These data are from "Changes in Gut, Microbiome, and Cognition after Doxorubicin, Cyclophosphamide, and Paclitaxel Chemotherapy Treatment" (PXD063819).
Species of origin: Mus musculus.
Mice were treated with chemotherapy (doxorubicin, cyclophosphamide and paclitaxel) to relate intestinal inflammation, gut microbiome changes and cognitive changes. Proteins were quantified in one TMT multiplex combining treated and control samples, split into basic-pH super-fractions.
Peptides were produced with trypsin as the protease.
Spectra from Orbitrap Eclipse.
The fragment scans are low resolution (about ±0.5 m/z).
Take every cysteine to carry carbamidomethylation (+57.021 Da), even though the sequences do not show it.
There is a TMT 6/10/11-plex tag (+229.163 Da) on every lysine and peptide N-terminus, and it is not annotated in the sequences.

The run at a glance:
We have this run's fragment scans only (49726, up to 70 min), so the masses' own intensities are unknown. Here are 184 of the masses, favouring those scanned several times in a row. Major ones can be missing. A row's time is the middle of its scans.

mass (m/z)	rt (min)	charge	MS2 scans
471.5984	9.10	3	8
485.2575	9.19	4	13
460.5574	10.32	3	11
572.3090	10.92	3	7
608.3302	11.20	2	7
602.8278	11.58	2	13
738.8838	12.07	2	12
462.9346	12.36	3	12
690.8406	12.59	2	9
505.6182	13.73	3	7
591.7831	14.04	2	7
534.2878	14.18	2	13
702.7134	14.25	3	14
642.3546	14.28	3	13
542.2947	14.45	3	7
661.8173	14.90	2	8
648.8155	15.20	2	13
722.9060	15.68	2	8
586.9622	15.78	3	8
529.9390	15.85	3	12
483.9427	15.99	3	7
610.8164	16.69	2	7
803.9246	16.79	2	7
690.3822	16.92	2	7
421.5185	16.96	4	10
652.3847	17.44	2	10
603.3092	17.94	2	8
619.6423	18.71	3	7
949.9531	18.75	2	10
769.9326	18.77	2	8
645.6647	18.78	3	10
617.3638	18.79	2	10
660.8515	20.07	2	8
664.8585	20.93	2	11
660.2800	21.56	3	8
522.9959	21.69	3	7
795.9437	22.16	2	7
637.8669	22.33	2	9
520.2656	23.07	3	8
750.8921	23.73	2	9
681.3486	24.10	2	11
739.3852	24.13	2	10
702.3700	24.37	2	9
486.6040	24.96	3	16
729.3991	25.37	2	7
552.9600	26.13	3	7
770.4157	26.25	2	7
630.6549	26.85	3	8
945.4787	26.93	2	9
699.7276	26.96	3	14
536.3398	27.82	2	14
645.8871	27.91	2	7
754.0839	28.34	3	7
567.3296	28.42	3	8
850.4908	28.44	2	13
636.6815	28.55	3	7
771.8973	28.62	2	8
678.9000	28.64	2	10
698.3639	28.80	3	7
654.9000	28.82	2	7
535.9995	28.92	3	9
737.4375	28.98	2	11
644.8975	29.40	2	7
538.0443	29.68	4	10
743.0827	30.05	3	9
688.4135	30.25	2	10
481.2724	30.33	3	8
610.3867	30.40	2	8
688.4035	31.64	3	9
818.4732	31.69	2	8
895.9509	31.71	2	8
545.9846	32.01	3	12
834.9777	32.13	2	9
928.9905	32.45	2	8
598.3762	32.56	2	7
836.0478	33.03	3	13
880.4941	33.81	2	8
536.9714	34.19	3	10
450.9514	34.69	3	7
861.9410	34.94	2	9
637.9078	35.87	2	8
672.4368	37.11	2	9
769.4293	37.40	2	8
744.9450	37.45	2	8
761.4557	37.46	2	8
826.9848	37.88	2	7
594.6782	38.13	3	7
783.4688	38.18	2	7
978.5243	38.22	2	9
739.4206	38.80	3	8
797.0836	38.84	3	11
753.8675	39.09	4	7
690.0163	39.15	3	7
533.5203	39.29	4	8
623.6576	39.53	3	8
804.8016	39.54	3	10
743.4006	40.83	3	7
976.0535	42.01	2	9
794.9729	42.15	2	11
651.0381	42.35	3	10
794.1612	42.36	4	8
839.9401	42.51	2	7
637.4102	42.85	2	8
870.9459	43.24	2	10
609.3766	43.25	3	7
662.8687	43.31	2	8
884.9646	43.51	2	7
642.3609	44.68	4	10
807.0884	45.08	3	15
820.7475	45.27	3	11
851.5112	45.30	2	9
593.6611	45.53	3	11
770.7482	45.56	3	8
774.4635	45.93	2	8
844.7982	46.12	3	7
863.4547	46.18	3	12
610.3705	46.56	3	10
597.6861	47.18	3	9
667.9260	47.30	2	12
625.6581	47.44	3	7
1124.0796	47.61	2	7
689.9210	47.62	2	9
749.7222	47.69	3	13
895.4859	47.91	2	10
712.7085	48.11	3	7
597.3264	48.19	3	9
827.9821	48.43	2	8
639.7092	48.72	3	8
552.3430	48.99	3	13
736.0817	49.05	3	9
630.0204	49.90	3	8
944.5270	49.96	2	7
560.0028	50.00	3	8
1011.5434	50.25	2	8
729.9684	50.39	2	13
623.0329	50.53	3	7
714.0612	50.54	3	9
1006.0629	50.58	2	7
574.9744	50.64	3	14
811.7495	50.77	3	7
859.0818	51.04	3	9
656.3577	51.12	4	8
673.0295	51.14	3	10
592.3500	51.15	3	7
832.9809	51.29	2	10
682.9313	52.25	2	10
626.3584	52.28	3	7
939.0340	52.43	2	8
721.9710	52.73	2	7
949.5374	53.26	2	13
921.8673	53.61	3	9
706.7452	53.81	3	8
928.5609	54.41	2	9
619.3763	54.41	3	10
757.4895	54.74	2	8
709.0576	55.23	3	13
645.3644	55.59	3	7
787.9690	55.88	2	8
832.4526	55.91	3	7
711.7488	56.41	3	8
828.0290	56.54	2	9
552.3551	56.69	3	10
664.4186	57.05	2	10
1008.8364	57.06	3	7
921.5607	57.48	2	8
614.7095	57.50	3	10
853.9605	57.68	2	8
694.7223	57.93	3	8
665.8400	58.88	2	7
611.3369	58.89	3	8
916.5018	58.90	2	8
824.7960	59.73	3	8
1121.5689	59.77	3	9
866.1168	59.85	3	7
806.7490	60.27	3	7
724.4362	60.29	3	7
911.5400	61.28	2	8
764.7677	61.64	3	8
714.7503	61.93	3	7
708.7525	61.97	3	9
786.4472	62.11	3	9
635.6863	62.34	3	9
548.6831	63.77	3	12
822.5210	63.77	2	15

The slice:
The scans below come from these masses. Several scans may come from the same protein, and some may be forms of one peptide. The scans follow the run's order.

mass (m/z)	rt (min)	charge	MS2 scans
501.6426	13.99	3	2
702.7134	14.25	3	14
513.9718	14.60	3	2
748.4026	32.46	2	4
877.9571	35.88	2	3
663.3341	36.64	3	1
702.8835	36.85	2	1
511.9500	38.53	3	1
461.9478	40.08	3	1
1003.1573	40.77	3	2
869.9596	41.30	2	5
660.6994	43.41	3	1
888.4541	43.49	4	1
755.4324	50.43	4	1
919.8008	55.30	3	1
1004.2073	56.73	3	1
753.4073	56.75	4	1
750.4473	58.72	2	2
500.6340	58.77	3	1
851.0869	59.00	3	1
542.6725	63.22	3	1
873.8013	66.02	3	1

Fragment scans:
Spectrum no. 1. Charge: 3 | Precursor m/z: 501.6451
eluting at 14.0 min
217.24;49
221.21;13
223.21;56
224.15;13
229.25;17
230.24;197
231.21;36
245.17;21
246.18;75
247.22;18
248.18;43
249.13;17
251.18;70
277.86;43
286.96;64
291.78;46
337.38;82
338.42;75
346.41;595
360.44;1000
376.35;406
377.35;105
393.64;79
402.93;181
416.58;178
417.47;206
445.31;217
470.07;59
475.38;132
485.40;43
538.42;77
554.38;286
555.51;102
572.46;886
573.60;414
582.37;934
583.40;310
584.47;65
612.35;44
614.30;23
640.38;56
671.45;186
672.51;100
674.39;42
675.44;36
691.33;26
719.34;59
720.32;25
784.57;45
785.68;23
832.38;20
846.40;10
Interpreted peaks: y1 +K (376.35), y2 +V (475.38), y3 +P (572.46), y4 +V (671.45), y5 +L (784.57), b3 +SAG (445.31), b4 +H (582.37), b4(2+) (291.78), b5 +H (719.34), b5(2+) (360.44), b6(2+) +L (416.58), y3-18 or a4 (554.38), y1 13C (377.35), y3 13C (573.60), b4 13C (583.40), y4 13C (672.51), b5 13C (720.32), y5 13C (785.68)
Ranked matches:
1. SAGHHLVPVK	99%
Source protein: Xaa-Pro aminopeptidase 1 (Xpnpep1, Q6P1B1)

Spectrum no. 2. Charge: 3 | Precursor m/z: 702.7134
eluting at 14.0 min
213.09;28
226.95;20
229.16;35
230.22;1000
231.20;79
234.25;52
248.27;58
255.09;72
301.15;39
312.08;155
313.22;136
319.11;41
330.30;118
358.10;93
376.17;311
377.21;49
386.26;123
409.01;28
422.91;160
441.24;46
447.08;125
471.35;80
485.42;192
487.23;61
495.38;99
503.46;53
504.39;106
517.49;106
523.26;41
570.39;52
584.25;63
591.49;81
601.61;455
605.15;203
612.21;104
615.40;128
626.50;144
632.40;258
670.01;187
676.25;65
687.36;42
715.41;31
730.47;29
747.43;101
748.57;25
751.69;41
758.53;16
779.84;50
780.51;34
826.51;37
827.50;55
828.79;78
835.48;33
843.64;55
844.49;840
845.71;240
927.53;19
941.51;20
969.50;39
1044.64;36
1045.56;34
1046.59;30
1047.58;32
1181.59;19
Interpreted peaks: y4(2+) (312.08), b5 (747.43), b6 +P (844.49), b6(2+) (422.91), b9(2+) +QQT (601.61), b6-18 (826.51), b5 13C (748.57)
Ranked matches:
1. M[Oxidation]AEGLPQQTLLGQRYR	40%
Source protein: Transmembrane channel-like protein 8 (Tmc8, Q7TN58), if the peptide is right

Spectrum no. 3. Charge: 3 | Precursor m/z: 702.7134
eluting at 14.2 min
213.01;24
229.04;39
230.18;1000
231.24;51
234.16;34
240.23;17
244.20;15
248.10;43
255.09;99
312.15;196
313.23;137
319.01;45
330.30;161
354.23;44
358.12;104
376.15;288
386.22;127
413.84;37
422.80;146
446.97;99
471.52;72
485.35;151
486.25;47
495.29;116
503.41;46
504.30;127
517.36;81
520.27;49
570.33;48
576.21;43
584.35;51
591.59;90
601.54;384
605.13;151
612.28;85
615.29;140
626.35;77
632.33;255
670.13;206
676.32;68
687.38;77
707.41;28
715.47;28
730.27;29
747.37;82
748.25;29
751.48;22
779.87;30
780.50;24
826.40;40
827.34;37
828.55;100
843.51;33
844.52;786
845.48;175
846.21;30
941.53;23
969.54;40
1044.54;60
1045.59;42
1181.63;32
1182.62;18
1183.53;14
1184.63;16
Interpreted peaks: y4(2+) (312.15), y10(2+) (632.33), b5 (747.37), b6 +P (844.52), b6(2+) (422.80), b9(2+) +QQT (601.54), b6-18 (826.40), b5 13C (748.25), b6 13C (845.48)
Ranked matches:
1. M[Oxidation]AEGLPQQTLLGQRYR	40%
Source protein: Transmembrane channel-like protein 8 (Tmc8, Q7TN58), if the peptide is right

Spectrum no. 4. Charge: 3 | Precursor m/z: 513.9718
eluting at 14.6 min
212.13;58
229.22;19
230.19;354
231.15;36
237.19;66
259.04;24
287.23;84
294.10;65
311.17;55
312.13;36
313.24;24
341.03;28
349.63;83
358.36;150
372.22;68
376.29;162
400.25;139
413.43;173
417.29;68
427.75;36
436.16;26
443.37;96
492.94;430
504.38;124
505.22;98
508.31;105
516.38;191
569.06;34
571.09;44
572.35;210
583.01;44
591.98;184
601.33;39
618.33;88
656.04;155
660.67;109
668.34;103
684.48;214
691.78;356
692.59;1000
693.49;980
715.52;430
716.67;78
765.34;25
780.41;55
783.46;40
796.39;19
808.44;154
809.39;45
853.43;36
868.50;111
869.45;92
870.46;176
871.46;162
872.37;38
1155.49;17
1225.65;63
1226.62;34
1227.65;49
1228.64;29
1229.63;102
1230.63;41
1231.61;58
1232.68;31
Interpreted peaks: y1 +K (376.29), y2 +Q (504.38), y3 +N (618.33), y4 +P (715.52), y8(2+) (571.09), b1 +G (287.23), b2 +L (400.25), b4 +DG (572.35), b6(2+) +PR (413.43), b9(2+) +PNQ (583.01), y3-17 (601.33), b6-17 (808.44), a2 (372.22), y4(2+) or y1-18 (358.36), precursor-18(3+) (508.31), y4 13C (716.67), b6-17 13C (809.39)
Ranked matches:
1. GLDGPRPNQK	99%
Source protein: Lipopolysaccharide-responsive and beige-like anchor protein (Lrba, Q9ESE1)

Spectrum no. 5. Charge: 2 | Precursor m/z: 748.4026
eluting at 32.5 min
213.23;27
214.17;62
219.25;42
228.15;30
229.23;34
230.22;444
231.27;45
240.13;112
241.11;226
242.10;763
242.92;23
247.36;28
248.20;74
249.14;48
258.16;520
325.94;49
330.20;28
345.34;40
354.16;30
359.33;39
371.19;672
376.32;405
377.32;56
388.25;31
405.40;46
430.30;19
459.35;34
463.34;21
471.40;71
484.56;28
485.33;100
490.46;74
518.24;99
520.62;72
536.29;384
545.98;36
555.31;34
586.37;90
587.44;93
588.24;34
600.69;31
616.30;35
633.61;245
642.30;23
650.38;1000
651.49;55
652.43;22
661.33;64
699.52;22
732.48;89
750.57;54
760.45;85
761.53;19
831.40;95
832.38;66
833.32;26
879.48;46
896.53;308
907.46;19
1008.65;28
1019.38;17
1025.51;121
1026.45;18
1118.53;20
Interpreted peaks: none
Ranked matches: not identified

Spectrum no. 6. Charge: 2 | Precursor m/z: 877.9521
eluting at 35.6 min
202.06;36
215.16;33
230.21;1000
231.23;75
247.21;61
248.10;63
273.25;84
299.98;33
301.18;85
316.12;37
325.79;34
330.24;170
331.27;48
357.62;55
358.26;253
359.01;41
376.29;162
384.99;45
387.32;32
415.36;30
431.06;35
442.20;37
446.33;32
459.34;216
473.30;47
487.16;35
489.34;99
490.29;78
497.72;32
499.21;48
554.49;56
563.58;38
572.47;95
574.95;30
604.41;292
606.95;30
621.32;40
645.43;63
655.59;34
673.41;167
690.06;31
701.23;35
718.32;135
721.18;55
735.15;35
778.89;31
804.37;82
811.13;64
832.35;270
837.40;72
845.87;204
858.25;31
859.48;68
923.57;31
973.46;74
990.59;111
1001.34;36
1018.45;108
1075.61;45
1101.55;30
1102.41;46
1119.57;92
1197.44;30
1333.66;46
Interpreted peaks: y1 +K (376.29), y5 (923.57), b1 +Q (358.26), b2 +M (489.34), b3 +D (604.41), b4 +N (718.32), b5 +N (832.35), b6 +W (1018.45), b7 +T (1119.57), b7-18 (1101.55), b7-17 (1102.41), a1 (330.24), a5 (804.37), a6 (990.59)
Ranked matches:
1. QMDNNWTLM[Oxidation]K	99%
Source protein: Xaa-Pro aminopeptidase 1 (Xpnpep1, Q6P1B1)

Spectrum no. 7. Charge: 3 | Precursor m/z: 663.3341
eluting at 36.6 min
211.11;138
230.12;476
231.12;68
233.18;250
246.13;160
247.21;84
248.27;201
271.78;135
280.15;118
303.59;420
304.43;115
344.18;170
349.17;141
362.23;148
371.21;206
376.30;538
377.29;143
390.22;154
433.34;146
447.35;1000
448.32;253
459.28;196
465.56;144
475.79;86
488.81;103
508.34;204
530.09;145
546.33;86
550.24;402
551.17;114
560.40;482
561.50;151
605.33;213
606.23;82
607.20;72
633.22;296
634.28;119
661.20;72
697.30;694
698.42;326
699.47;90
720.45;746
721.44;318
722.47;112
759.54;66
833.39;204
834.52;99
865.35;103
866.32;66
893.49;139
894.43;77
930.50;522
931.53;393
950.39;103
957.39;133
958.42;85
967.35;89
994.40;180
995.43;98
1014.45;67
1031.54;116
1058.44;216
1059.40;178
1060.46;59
Interpreted peaks: y1 +K (376.30), y2 +A (447.35), y3 +I (560.40), y4 +C (720.45), y5 +I (833.39), y6 +P (930.50), y7 +T (1031.54), b1 +C (390.22), b2 +C (550.24), b3 +M[Oxidation] (697.30), b5 +PY (957.39), b6 +T (1058.44), a1 (362.23), y1 13C (377.29), y2 13C (448.32), b2 13C (551.17), y3 13C (561.50), b3 13C (698.42), y4 13C (721.44), y5 13C (834.52), y6 13C (931.53), b5 13C (958.42), b6 13C (1059.40)
Ranked matches:
1. CCM[Oxidation]PYTPICIAK	99%
Source protein: Xaa-Pro aminopeptidase 1 (Xpnpep1, Q6P1B1)

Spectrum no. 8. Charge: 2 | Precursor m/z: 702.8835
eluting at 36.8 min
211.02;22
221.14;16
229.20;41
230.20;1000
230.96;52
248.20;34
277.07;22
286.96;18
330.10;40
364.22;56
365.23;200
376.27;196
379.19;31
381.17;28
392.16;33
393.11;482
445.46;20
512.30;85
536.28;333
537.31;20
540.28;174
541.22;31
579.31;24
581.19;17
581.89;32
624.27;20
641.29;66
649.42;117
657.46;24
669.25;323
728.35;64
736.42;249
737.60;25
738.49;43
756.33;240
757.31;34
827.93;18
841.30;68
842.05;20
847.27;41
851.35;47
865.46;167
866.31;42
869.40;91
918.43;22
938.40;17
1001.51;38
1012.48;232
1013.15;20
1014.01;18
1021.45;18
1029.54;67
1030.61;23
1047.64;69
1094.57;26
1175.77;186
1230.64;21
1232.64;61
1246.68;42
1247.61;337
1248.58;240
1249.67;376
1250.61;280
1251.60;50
Interpreted peaks: y1 +K (376.27), y2 +C (536.28), y3 +L (649.42), y4 +S (736.42), y5 +E (865.46), y6 +F (1012.48), b1 +Y (393.11), b2 +F (540.28), b3 +E (669.25), b4 +S (756.33), b5 +L (869.40), b6 +C (1029.54), b4-18 (738.49), b5-18 (851.35), a1 (365.23), a2 (512.30), a3 (641.29), a4 (728.35), a6 (1001.51), y2 13C (537.31), b2 13C (541.22), y4 13C (737.60), b4 13C (757.31), y5 13C (866.31), b6 13C (1030.61)
Ranked matches:
1. YFESLCK	99%
Source protein: UDP-glucuronosyltransferase (Ugt2b34, Q8K154)

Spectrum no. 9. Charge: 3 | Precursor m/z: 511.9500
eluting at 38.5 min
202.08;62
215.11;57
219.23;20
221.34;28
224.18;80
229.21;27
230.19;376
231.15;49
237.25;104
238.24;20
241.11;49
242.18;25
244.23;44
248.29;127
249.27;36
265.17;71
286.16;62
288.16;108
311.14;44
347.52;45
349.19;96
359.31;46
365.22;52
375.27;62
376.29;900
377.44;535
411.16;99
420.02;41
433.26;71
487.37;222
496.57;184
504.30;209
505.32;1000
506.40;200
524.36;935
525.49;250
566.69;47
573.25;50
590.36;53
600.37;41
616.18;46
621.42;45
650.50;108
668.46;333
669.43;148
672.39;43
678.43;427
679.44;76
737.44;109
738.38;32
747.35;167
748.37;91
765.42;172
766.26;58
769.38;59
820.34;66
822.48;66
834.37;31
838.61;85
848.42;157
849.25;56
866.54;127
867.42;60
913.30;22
Interpreted peaks: y1 +K (376.29), y2 +E (505.32), y3 +Y (668.46), y4 +T (769.38), b2 +FF (524.36), b3 +P (621.42), b4 +G (678.43), b5 +S (765.42), b6 +T (866.54), y1-17 (359.31), y2-18 (487.37), y2 13C (506.40), b2 13C (525.49), y3 13C (669.43), b4 13C (679.44), b5 13C (766.26), b6 13C (867.42)
Ranked matches:
1. FFPGSTYEK	99%
Source protein: UDP-glucuronosyltransferase (Ugt2b34, Q8K154)

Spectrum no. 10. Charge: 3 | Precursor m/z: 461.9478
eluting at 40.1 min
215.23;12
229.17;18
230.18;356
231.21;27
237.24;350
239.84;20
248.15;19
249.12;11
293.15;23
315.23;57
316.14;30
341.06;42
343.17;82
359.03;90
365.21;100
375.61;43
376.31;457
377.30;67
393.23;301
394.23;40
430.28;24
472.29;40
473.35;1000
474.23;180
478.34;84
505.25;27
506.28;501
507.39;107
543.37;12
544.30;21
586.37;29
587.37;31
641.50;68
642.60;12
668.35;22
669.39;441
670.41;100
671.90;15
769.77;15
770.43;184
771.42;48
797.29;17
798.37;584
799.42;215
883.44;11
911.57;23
Interpreted peaks: y1 +K (376.31), y2 +P (473.35), y2(2+) (237.24), y3 +L (586.37), b1 +Y (393.23), b2 +I (506.28), b3 +Y (669.39), b4 +E (798.37), b5 +L (911.57), a1 (365.21), a2 (478.34), a3 (641.50), a4 (770.43), y1 13C (377.30), b1 13C (394.23), y2 13C (474.23), b2 13C (507.39), b3 13C (670.41), b4 13C (799.42)
Ranked matches:
1. YIYELPK	99%
Source protein: UDP-glucuronosyltransferase (Ugt2b34, Q8K154)

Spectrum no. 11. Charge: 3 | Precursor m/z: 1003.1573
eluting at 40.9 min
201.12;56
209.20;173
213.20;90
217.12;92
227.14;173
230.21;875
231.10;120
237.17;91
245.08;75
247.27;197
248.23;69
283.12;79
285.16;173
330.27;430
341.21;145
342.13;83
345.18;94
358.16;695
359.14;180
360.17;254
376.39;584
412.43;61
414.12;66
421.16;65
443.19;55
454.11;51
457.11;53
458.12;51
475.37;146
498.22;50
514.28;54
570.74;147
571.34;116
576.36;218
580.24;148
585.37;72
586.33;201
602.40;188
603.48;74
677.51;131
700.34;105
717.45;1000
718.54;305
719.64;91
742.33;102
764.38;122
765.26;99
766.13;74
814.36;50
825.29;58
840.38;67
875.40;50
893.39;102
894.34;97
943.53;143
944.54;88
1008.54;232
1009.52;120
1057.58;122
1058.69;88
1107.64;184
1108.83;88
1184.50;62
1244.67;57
Interpreted peaks: y1 +K (376.39), y2 +V (475.37), y3 +T (576.36), y4 +T (677.51), y7 +DES (1008.54), y8 +V (1107.64), y9 +H (1244.67), b1 +Q (358.16), b3 +PF (602.40), b4 +D (717.45), b5 +P (814.36), b6 +E (943.53), b7 +N (1057.58), b3-17 (585.37), b4-17 (700.34), a1 (330.27), y5 or y18(3+) (764.38), b1 13C (359.14), b3 13C (603.48), b4 13C (718.54), b6 13C (944.54), y7 13C (1009.52), b7 13C (1058.69), y8 13C (1108.83)
Ranked matches:
1. QPFDPENTEEAEFHVDESTTVK	99%
Source protein: Alpha-1-antitrypsin 1-4 (Serpina1d, Q00897)

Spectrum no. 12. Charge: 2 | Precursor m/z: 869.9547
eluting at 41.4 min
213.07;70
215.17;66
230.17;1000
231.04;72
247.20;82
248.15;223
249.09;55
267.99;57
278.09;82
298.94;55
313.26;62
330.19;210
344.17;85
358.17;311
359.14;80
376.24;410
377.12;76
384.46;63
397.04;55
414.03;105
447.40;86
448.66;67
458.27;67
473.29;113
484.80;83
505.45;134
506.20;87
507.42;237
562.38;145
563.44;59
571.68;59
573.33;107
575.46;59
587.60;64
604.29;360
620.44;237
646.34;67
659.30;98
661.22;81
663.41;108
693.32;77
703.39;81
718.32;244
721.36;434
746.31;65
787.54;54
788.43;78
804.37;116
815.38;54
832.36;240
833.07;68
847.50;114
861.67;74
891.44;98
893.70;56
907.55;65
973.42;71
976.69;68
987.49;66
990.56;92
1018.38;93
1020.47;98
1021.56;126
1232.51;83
Against scan 6, the neutral mass is about 15.99 Da lighter. Shared peaks include scan 6's b1, b3, b4, b5, b6 and y1. Shifted by that mass: that scan's y5 to 907.55.
Interpreted peaks: y1 +K (376.24), y2 +M (507.42), y3 +L (620.44), y4 +T (721.36), y5 +W (907.55), y6 +N (1021.56), b1 +Q (358.17), b3 +MD (604.29), b4 +N (718.32), b5 +N (832.36), b6 +W (1018.38), b8 +TL (1232.51), y4-18 (703.39), b5-17 (815.38), a1 (330.19), a5 (804.37), b1 13C (359.14), y1 13C (377.12)
Ranked matches:
1. QMDNNWTLMK	99%
Source protein: Xaa-Pro aminopeptidase 1 (Xpnpep1, Q6P1B1)

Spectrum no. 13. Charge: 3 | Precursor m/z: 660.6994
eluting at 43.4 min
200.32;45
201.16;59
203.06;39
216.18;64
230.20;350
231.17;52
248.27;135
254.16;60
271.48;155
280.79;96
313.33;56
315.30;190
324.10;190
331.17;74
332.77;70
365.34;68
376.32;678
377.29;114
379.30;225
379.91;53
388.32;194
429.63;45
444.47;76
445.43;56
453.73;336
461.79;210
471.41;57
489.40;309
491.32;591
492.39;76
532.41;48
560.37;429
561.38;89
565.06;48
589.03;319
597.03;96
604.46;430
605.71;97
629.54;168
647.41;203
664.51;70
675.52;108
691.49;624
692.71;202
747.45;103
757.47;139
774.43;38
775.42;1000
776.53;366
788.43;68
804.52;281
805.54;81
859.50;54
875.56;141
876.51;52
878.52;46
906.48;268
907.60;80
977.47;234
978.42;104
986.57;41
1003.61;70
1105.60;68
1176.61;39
Interpreted peaks: y1 +K (376.32), y2 +D (491.32), y3 +L (604.46), y4 +S (691.49), y5 +L (804.52), y6 +A (875.56), y7 +Q (1003.61), b2 +GT (388.32), b4 +TA (560.37), b4(2+) (280.79), b5 +S (647.41), b6 +Q (775.42), b7 +M (906.48), b7(2+) (453.73), b8 +A (977.47), b9 +Q (1105.60), b10 +A (1176.61), b10(2+) (589.03), y7-17 (986.57), b3-18 (471.41), b6-18 (757.47), a4 (532.41), a6 (747.45), b8(2+) or b3 (489.40), y1 13C (377.29), y2 13C (492.39), b4 13C (561.38), b6 13C (776.53), y5 13C (805.54), y6 13C (876.51), b7 13C (907.60), b8 13C (978.42)
Ranked matches:
1. GTTASQMAQALSLDK	99%
Source protein: NK13 (Serpinb6b, O08804)

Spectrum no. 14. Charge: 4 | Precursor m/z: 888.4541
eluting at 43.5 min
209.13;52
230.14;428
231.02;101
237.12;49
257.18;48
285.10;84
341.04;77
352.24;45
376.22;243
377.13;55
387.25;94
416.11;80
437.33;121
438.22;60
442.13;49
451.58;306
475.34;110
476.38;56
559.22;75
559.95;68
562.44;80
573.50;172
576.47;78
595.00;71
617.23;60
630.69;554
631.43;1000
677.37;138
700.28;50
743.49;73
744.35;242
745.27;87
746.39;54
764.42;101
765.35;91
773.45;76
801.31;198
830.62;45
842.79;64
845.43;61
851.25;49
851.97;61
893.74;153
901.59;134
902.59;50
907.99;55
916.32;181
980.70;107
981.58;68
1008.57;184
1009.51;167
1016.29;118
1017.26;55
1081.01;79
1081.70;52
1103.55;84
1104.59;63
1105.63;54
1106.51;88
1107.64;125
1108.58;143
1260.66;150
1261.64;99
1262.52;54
Against scan 11, the neutral mass is about 543.34 Da heavier. Recurring here: that scan's y1, y2, y3, y4, y7 and y8. Shifted by that mass: scan 11's b1 to 901.59 (b3 here), b4 to 1260.66 (b6 here).
Interpreted peaks: y1 +K (376.22), y2 +V (475.34), y3 +T (576.47), y4 +T (677.37), y5 +S (764.42), y7 +DE (1008.57), y8 +V (1107.64), b1 +W (416.11), b2 +K (773.45), b2(2+) (387.25), b3 +Q (901.59), b3(2+) (451.58), b5(2+) +PF (573.50), b6 +D (1260.66), b6(2+) (630.69), b13(2+) (1016.29), b12(2+) or b4-18 (980.70), y1 13C (377.13), b3 13C (902.59), b6 13C (1261.64)
Ranked matches:
1. WKQPFDPENTEEAEFHVDESTTVK	99%
Source protein: Alpha-1-antitrypsin 1-4 (Serpina1d, Q00897)

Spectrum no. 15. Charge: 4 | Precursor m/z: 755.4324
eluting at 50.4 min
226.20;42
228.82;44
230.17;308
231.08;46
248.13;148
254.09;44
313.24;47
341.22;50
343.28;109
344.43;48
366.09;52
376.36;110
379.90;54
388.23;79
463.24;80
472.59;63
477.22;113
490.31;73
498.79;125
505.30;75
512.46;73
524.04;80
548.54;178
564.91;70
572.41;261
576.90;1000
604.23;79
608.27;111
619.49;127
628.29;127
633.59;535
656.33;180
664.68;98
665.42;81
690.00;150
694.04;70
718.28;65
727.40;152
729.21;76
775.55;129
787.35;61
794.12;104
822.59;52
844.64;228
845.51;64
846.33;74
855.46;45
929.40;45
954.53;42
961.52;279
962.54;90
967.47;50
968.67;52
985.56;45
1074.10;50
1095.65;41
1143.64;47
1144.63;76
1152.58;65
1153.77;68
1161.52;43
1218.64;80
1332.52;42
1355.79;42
Interpreted peaks: y1 +K (376.36), y2 +S (463.24), y5(2+) +LKL (524.04), y6(2+) +P (572.41), y7(2+) +A (608.27), y8(2+) +N (665.42), y10(2+) +EE (794.12), y11(2+) +T (844.64), b1 +I (343.28), b2 +F (490.31), b4 +NN (718.28), b5 +G (775.55), b7 +AD (961.52), b9 +LS (1161.52), b10 +G (1218.64), b9-18 (1143.64), b9-17 (1144.63), b7 13C (962.54)
Ranked matches:
1. IFNNGADLSGITEENAPLKLSK	99%
Source protein: Alpha-1-antitrypsin 1-4 (Serpina1d, Q00897) (or a close relative)

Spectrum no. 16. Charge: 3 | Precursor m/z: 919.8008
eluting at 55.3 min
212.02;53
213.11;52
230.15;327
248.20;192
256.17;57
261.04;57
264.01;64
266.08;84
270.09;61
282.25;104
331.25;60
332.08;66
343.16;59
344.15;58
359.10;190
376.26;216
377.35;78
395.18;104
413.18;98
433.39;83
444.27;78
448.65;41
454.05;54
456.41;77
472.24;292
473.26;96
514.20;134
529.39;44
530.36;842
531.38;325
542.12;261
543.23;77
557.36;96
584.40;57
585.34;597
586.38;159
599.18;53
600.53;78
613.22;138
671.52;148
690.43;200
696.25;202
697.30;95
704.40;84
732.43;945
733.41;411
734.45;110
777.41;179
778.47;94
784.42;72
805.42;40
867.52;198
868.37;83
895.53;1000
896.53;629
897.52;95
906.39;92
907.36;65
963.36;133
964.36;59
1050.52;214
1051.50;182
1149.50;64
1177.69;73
Interpreted peaks: y1 +K (376.26), y2 +G (433.39), y3 +P (530.36), y4 +C (690.43), y5 +S (777.41), y6 +E (906.39), y7 +G (963.36), y8 +S (1050.52), y9 +V (1149.50), b1 +E (359.10), b2 +L (472.24), b3 +L (585.34), b4 +F (732.43), b5 +Y (895.53), a1 (331.25), a2 (444.27), a3 (557.36), a4 (704.40), a5 (867.52), y1 13C (377.35), b2 13C (473.26), y3 13C (531.38), b3 13C (586.38), b4 13C (733.41), y5 13C (778.47), b5 13C (896.53), y6 13C (907.36), y7 13C (964.36)
Ranked matches:
1. ELLFYPPSMEATVSGESCPGK	99%
Source protein: BOS complex subunit NOMO1 (Nomo1, Q6GQT9)

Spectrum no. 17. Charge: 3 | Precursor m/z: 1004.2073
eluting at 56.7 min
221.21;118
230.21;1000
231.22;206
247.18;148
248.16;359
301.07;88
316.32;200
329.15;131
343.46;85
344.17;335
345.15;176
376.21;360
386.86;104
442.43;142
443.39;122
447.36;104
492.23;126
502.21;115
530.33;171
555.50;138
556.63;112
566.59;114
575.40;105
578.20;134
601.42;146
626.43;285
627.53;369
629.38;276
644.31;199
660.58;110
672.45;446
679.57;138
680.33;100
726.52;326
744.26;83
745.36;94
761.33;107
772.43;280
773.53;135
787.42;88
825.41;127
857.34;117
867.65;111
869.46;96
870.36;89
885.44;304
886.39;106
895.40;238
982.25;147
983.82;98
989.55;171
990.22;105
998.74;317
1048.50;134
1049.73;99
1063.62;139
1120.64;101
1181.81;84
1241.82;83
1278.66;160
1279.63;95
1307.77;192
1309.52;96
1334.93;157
Interpreted peaks: y1 +K (376.21), y2 +A (447.36), y3 +M (578.20), y6 +SET (895.40), y8(2+) +TL (555.50), y10 +PT (1307.77), y16(2+) (982.25), y17(2+) +Y (1063.62), b1 +N (344.17), b2 +W (530.33), b3 +N (644.31), b4 +Q (772.43), b5 +L (885.44), b6 +Y (1048.50), b8 +TE (1278.66), b4 13C (773.53), b5 13C (886.39), b8 13C (1279.63)
Ranked matches:
1. NWNQLYTEVLGRPTTLSETMAK	99%
Source protein: UDP-glucuronosyltransferase (Ugt2b34, Q8K154)

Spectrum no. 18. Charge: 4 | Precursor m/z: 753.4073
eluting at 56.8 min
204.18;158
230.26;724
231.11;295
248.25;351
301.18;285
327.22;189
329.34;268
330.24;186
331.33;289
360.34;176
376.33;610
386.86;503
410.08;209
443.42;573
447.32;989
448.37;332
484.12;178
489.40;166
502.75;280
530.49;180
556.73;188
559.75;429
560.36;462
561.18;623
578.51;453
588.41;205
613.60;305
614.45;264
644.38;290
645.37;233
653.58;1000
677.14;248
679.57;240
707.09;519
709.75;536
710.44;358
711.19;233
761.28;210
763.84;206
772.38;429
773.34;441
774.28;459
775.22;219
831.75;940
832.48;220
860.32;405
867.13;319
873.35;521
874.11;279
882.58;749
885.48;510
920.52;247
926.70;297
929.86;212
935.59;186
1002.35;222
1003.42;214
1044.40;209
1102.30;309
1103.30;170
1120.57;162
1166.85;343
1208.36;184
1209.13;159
Same neutral mass as scan 17, at another charge and at about the same time. Shared peaks include scan 17's b3, b4, b5, y1 and y2.
Interpreted peaks: y1 +K (376.33), y2 +A (447.32), y12(2+) (761.28), y14(2+) +VL (867.13), y17(3+) +YTE (709.75), y18(2+) +L (1120.57), b3 +NWN (644.38), b4 +Q (772.38), b5 +L (885.48), b11(2+) (774.28), b15(2+) (1002.35), b17(2+) +LS (1102.30), b18(2+) +E (1166.85), y3-18 (560.36), b19-18(2+) (1208.36), y14(3+) or y3 (578.51), y2 13C (448.37)
Ranked matches:
1. NWNQLYTEVLGRPTTLSETMAK	99%
Source protein: UDP-glucuronosyltransferase (Ugt2b34, Q8K154)

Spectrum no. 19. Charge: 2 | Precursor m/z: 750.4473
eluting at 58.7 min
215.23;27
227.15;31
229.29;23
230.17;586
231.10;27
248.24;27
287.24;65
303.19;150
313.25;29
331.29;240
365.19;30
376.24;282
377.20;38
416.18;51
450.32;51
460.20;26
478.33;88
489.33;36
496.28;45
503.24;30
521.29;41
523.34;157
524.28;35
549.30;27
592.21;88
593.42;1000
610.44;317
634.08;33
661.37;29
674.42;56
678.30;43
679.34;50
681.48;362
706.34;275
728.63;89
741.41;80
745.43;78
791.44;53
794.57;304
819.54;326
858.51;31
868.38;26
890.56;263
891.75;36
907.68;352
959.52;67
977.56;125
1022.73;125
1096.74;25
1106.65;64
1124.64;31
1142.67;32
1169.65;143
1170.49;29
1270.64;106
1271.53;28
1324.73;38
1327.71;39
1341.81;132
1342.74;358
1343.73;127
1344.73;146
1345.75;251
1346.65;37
Interpreted peaks: y1 +K (376.24), y2 +F (523.34), y3 +S (610.44), y4 +A (681.48), y5 +L (794.57), y6 +I (907.68), y7 +D (1022.73), y8 +F (1169.65), b1 +T (331.29), b2 +F (478.33), b3 +D (593.42), b4 +I (706.34), b5 +L (819.54), b6 +A (890.56), b7 +S (977.56), b8 +F (1124.64), b7-18 (959.52), b8-18 (1106.65), a1 (303.19), a2 (450.32), a8 (1096.74), precursor-18(2+) (741.41), y1 13C (377.20), y2 13C (524.28), b6 13C (891.75), y8 13C (1170.49)
Ranked matches:
1. TFDILASFK	99%
Source protein: NK13 (Serpinb6b, O08804)

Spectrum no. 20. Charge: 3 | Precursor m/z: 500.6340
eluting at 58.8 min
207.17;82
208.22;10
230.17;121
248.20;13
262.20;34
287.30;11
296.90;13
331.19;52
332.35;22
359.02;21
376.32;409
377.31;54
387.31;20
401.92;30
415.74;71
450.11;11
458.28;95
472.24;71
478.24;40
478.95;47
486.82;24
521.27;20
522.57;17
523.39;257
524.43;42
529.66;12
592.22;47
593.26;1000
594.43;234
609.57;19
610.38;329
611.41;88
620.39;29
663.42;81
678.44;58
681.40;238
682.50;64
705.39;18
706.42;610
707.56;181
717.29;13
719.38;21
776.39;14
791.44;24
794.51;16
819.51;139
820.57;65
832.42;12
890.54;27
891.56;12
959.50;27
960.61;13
Same neutral mass as scan 19, in a different charge state and at about the same time. Shared peaks include that scan's b4, b5, b6, y1, y2, y3, y4 and y5.
Interpreted peaks: y1 +K (376.32), y2 +F (523.39), y2(2+) (262.20), y3 +S (610.38), y4 +A (681.40), y5 +L (794.51), b1 +T (331.19), b2 +F (478.24), b3 +D (593.26), b4 +I (706.42), b5 +L (819.51), b6 +A (890.54), y4-18 (663.42), b7-18 (959.50), y1 13C (377.31), y2 13C (524.43), b3 13C (594.43), y3 13C (611.41), y4 13C (682.50), b4 13C (707.56), b5 13C (820.57), b6 13C (891.56), b7-18 13C (960.61)
Ranked matches:
1. TFDILASFK	99%
Source protein: NK13 (Serpinb6b, O08804)

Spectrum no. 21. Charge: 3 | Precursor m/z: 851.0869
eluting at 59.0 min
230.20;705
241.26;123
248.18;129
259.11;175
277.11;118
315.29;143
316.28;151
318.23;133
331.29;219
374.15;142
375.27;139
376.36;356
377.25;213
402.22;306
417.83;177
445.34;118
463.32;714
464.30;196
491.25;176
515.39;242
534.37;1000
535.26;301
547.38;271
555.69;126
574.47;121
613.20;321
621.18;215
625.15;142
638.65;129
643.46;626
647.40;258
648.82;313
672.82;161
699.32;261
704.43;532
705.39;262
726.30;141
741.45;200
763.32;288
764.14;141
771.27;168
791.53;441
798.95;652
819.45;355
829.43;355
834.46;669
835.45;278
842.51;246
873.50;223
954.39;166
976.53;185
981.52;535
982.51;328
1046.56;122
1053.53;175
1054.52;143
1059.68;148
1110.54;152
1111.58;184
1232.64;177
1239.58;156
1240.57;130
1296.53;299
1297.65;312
Interpreted peaks: y1 +K (376.36), y2 +S (463.32), y3 +A (534.37), y4 +I (647.40), y5 +G (704.43), y6 +S (791.53), y8 +DF (1053.53), b3 +LGM[Oxidation] (547.38), b5 +TD (763.32), b6 +A (834.46), b7 +F (981.52), b8 +E (1110.54), b9 +E (1239.58), b10 +G (1296.53), b10(2+) (648.82), y2-18 (445.34), a1 (315.29), y2 13C (464.30), y3 13C (535.26), y5 13C (705.39), b5 13C (764.14), b6 13C (835.45), b7 13C (982.51), y8 13C (1054.52), b9 13C (1240.57)
Ranked matches:
1. LGM[Oxidation]TDAFEEGMADFSGIASK	99%
Source protein: NK13 (Serpinb6b, O08804)

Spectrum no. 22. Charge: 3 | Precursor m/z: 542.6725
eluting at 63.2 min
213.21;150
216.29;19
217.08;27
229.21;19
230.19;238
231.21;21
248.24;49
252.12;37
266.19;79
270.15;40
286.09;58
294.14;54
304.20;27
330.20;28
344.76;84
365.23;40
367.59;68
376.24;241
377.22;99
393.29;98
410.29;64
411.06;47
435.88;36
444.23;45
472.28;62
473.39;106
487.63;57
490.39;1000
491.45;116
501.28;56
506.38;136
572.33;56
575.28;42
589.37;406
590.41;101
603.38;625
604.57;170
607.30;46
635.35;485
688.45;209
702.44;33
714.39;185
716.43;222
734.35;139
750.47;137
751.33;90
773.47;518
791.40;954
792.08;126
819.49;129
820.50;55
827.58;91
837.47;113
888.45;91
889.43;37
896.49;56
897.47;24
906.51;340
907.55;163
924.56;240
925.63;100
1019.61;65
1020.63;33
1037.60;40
Interpreted peaks: y1 +K (376.24), y3 +VN (589.37), y4 +L (702.44), b3 +FLL (603.38), b4 +F (750.47), b5 +S (837.47), b6 +S (924.56), b7 +L (1037.60), y3-17 (572.33), b5-18 (819.49), b5-18(2+) (410.29), b6-18 (906.51), b7-18 (1019.61), y2 or b2 (490.39), y3 13C (590.41), b3 13C (604.57), b5-18 13C (820.50), b6-18 13C (907.55), b6 13C (925.63), b7-18 13C (1020.63)
Ranked matches:
1. FLLFSSLVNK	99%
Source protein: BOS complex subunit NOMO1 (Nomo1, Q6GQT9)

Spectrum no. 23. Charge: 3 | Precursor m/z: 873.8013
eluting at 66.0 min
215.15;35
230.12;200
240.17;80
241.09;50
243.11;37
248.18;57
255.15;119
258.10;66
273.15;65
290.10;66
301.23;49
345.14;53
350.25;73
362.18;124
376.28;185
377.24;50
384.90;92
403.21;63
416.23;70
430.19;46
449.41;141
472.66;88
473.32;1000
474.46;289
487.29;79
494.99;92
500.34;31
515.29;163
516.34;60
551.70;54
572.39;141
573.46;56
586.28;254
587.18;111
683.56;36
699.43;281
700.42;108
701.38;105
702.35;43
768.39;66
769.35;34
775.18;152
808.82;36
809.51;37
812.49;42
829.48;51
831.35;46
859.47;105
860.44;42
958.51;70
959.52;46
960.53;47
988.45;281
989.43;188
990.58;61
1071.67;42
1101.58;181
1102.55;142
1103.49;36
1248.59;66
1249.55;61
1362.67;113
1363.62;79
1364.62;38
Interpreted peaks: y1 +K (376.28), y2 +P (473.32), y3 +V (572.39), y4 +E (701.38), y5 +Q (829.48), y6 +E (958.51), y7 +L (1071.67), b1 +D (345.14), b2 +A (416.23), b3 +V (515.29), b4 +A (586.28), b5 +L (699.43), b6 +C (859.47), b7 +E (988.45), b7(2+) (494.99), b8 +L (1101.58), b9 +F (1248.59), b10 +N (1362.67), b11(2+) +W (775.18), y5-17 (812.49), a3 (487.29), y1 13C (377.24), y2 13C (474.46), b3 13C (516.34), y3 13C (573.46), b4 13C (587.18), b5 13C (700.42), y4 13C (702.35), b6 13C (860.44), y6 13C (959.52), b7 13C (989.43), b9 13C (1249.55), b10 13C (1363.62)
Ranked matches:
1. DAVALCELFNWLEQEVPK	99%
Source protein: Xaa-Pro aminopeptidase 1 (Xpnpep1, Q6P1B1)

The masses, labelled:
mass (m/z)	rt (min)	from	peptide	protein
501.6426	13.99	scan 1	SAGHHLVPVK	Xpnpep1
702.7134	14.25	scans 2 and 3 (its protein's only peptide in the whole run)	M[Oxidation]AEGLPQQTLLGQRYR (only a guess)	Tmc8, if the peptide is right (rests on one peptide)
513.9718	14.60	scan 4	GLDGPRPNQK	Lrba
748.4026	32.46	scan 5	no label	-
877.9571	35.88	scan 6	QMDNNWTLM[Oxidation]K	Xpnpep1
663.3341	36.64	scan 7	CCM[Oxidation]PYTPICIAK	Xpnpep1
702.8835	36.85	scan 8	YFESLCK	Ugt2b34
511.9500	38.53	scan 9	FFPGSTYEK	Ugt2b34
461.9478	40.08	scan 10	YIYELPK	Ugt2b34
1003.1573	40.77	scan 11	QPFDPENTEEAEFHVDESTTVK	Serpina1d
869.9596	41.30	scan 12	QMDNNWTLMK	Xpnpep1
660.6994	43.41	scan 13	GTTASQMAQALSLDK	Serpinb6b
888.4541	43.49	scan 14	WKQPFDPENTEEAEFHVDESTTVK	Serpina1d
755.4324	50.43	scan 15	IFNNGADLSGITEENAPLKLSK	Serpina1d (or a close relative)
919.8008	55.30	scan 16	ELLFYPPSMEATVSGESCPGK	Nomo1
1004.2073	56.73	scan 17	NWNQLYTEVLGRPTTLSETMAK	Ugt2b34
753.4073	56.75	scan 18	NWNQLYTEVLGRPTTLSETMAK	Ugt2b34
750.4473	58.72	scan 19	TFDILASFK	Serpinb6b
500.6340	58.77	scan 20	TFDILASFK	Serpinb6b
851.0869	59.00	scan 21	LGM[Oxidation]TDAFEEGMADFSGIASK	Serpinb6b
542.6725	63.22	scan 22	FLLFSSLVNK	Nomo1
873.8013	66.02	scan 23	DAVALCELFNWLEQEVPK	Xpnpep1

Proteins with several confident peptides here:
- Scans 1, 6, 7, 12 and 23: 4 peptides of Xaa-Pro aminopeptidase 1 (Xpnpep1, Q6P1B1). These scans cover residues 85-94, 138-147, 308-319 and 337-354 of its 623 residues.
- Scans 8, 9, 10, 17 and 18: 4 peptides of UDP-glucuronosyltransferase (Ugt2b34, Q8K154). These scans cover residues 99-105, 125-131, 177-185 and 234-255 of its 532 residues.
- Scans 11, 14 and 15: 3 peptides of Alpha-1-antitrypsin 1-4 (Serpina1d, Q00897). These scans cover residues 212-235 and 329-350 of its 413 residues. 1 of the peptides could also come from a close relative.
- Scans 13, 19, 20 and 21: 3 peptides of NK13 (Serpinb6b, O08804). These scans cover residues 47-61, 101-109 and 291-310 of its 377 residues.
- Scans 16 and 22: 2 peptides of BOS complex subunit NOMO1 (Nomo1, Q6GQT9). These scans cover residues 227-236 and 763-783 of its 1214 residues.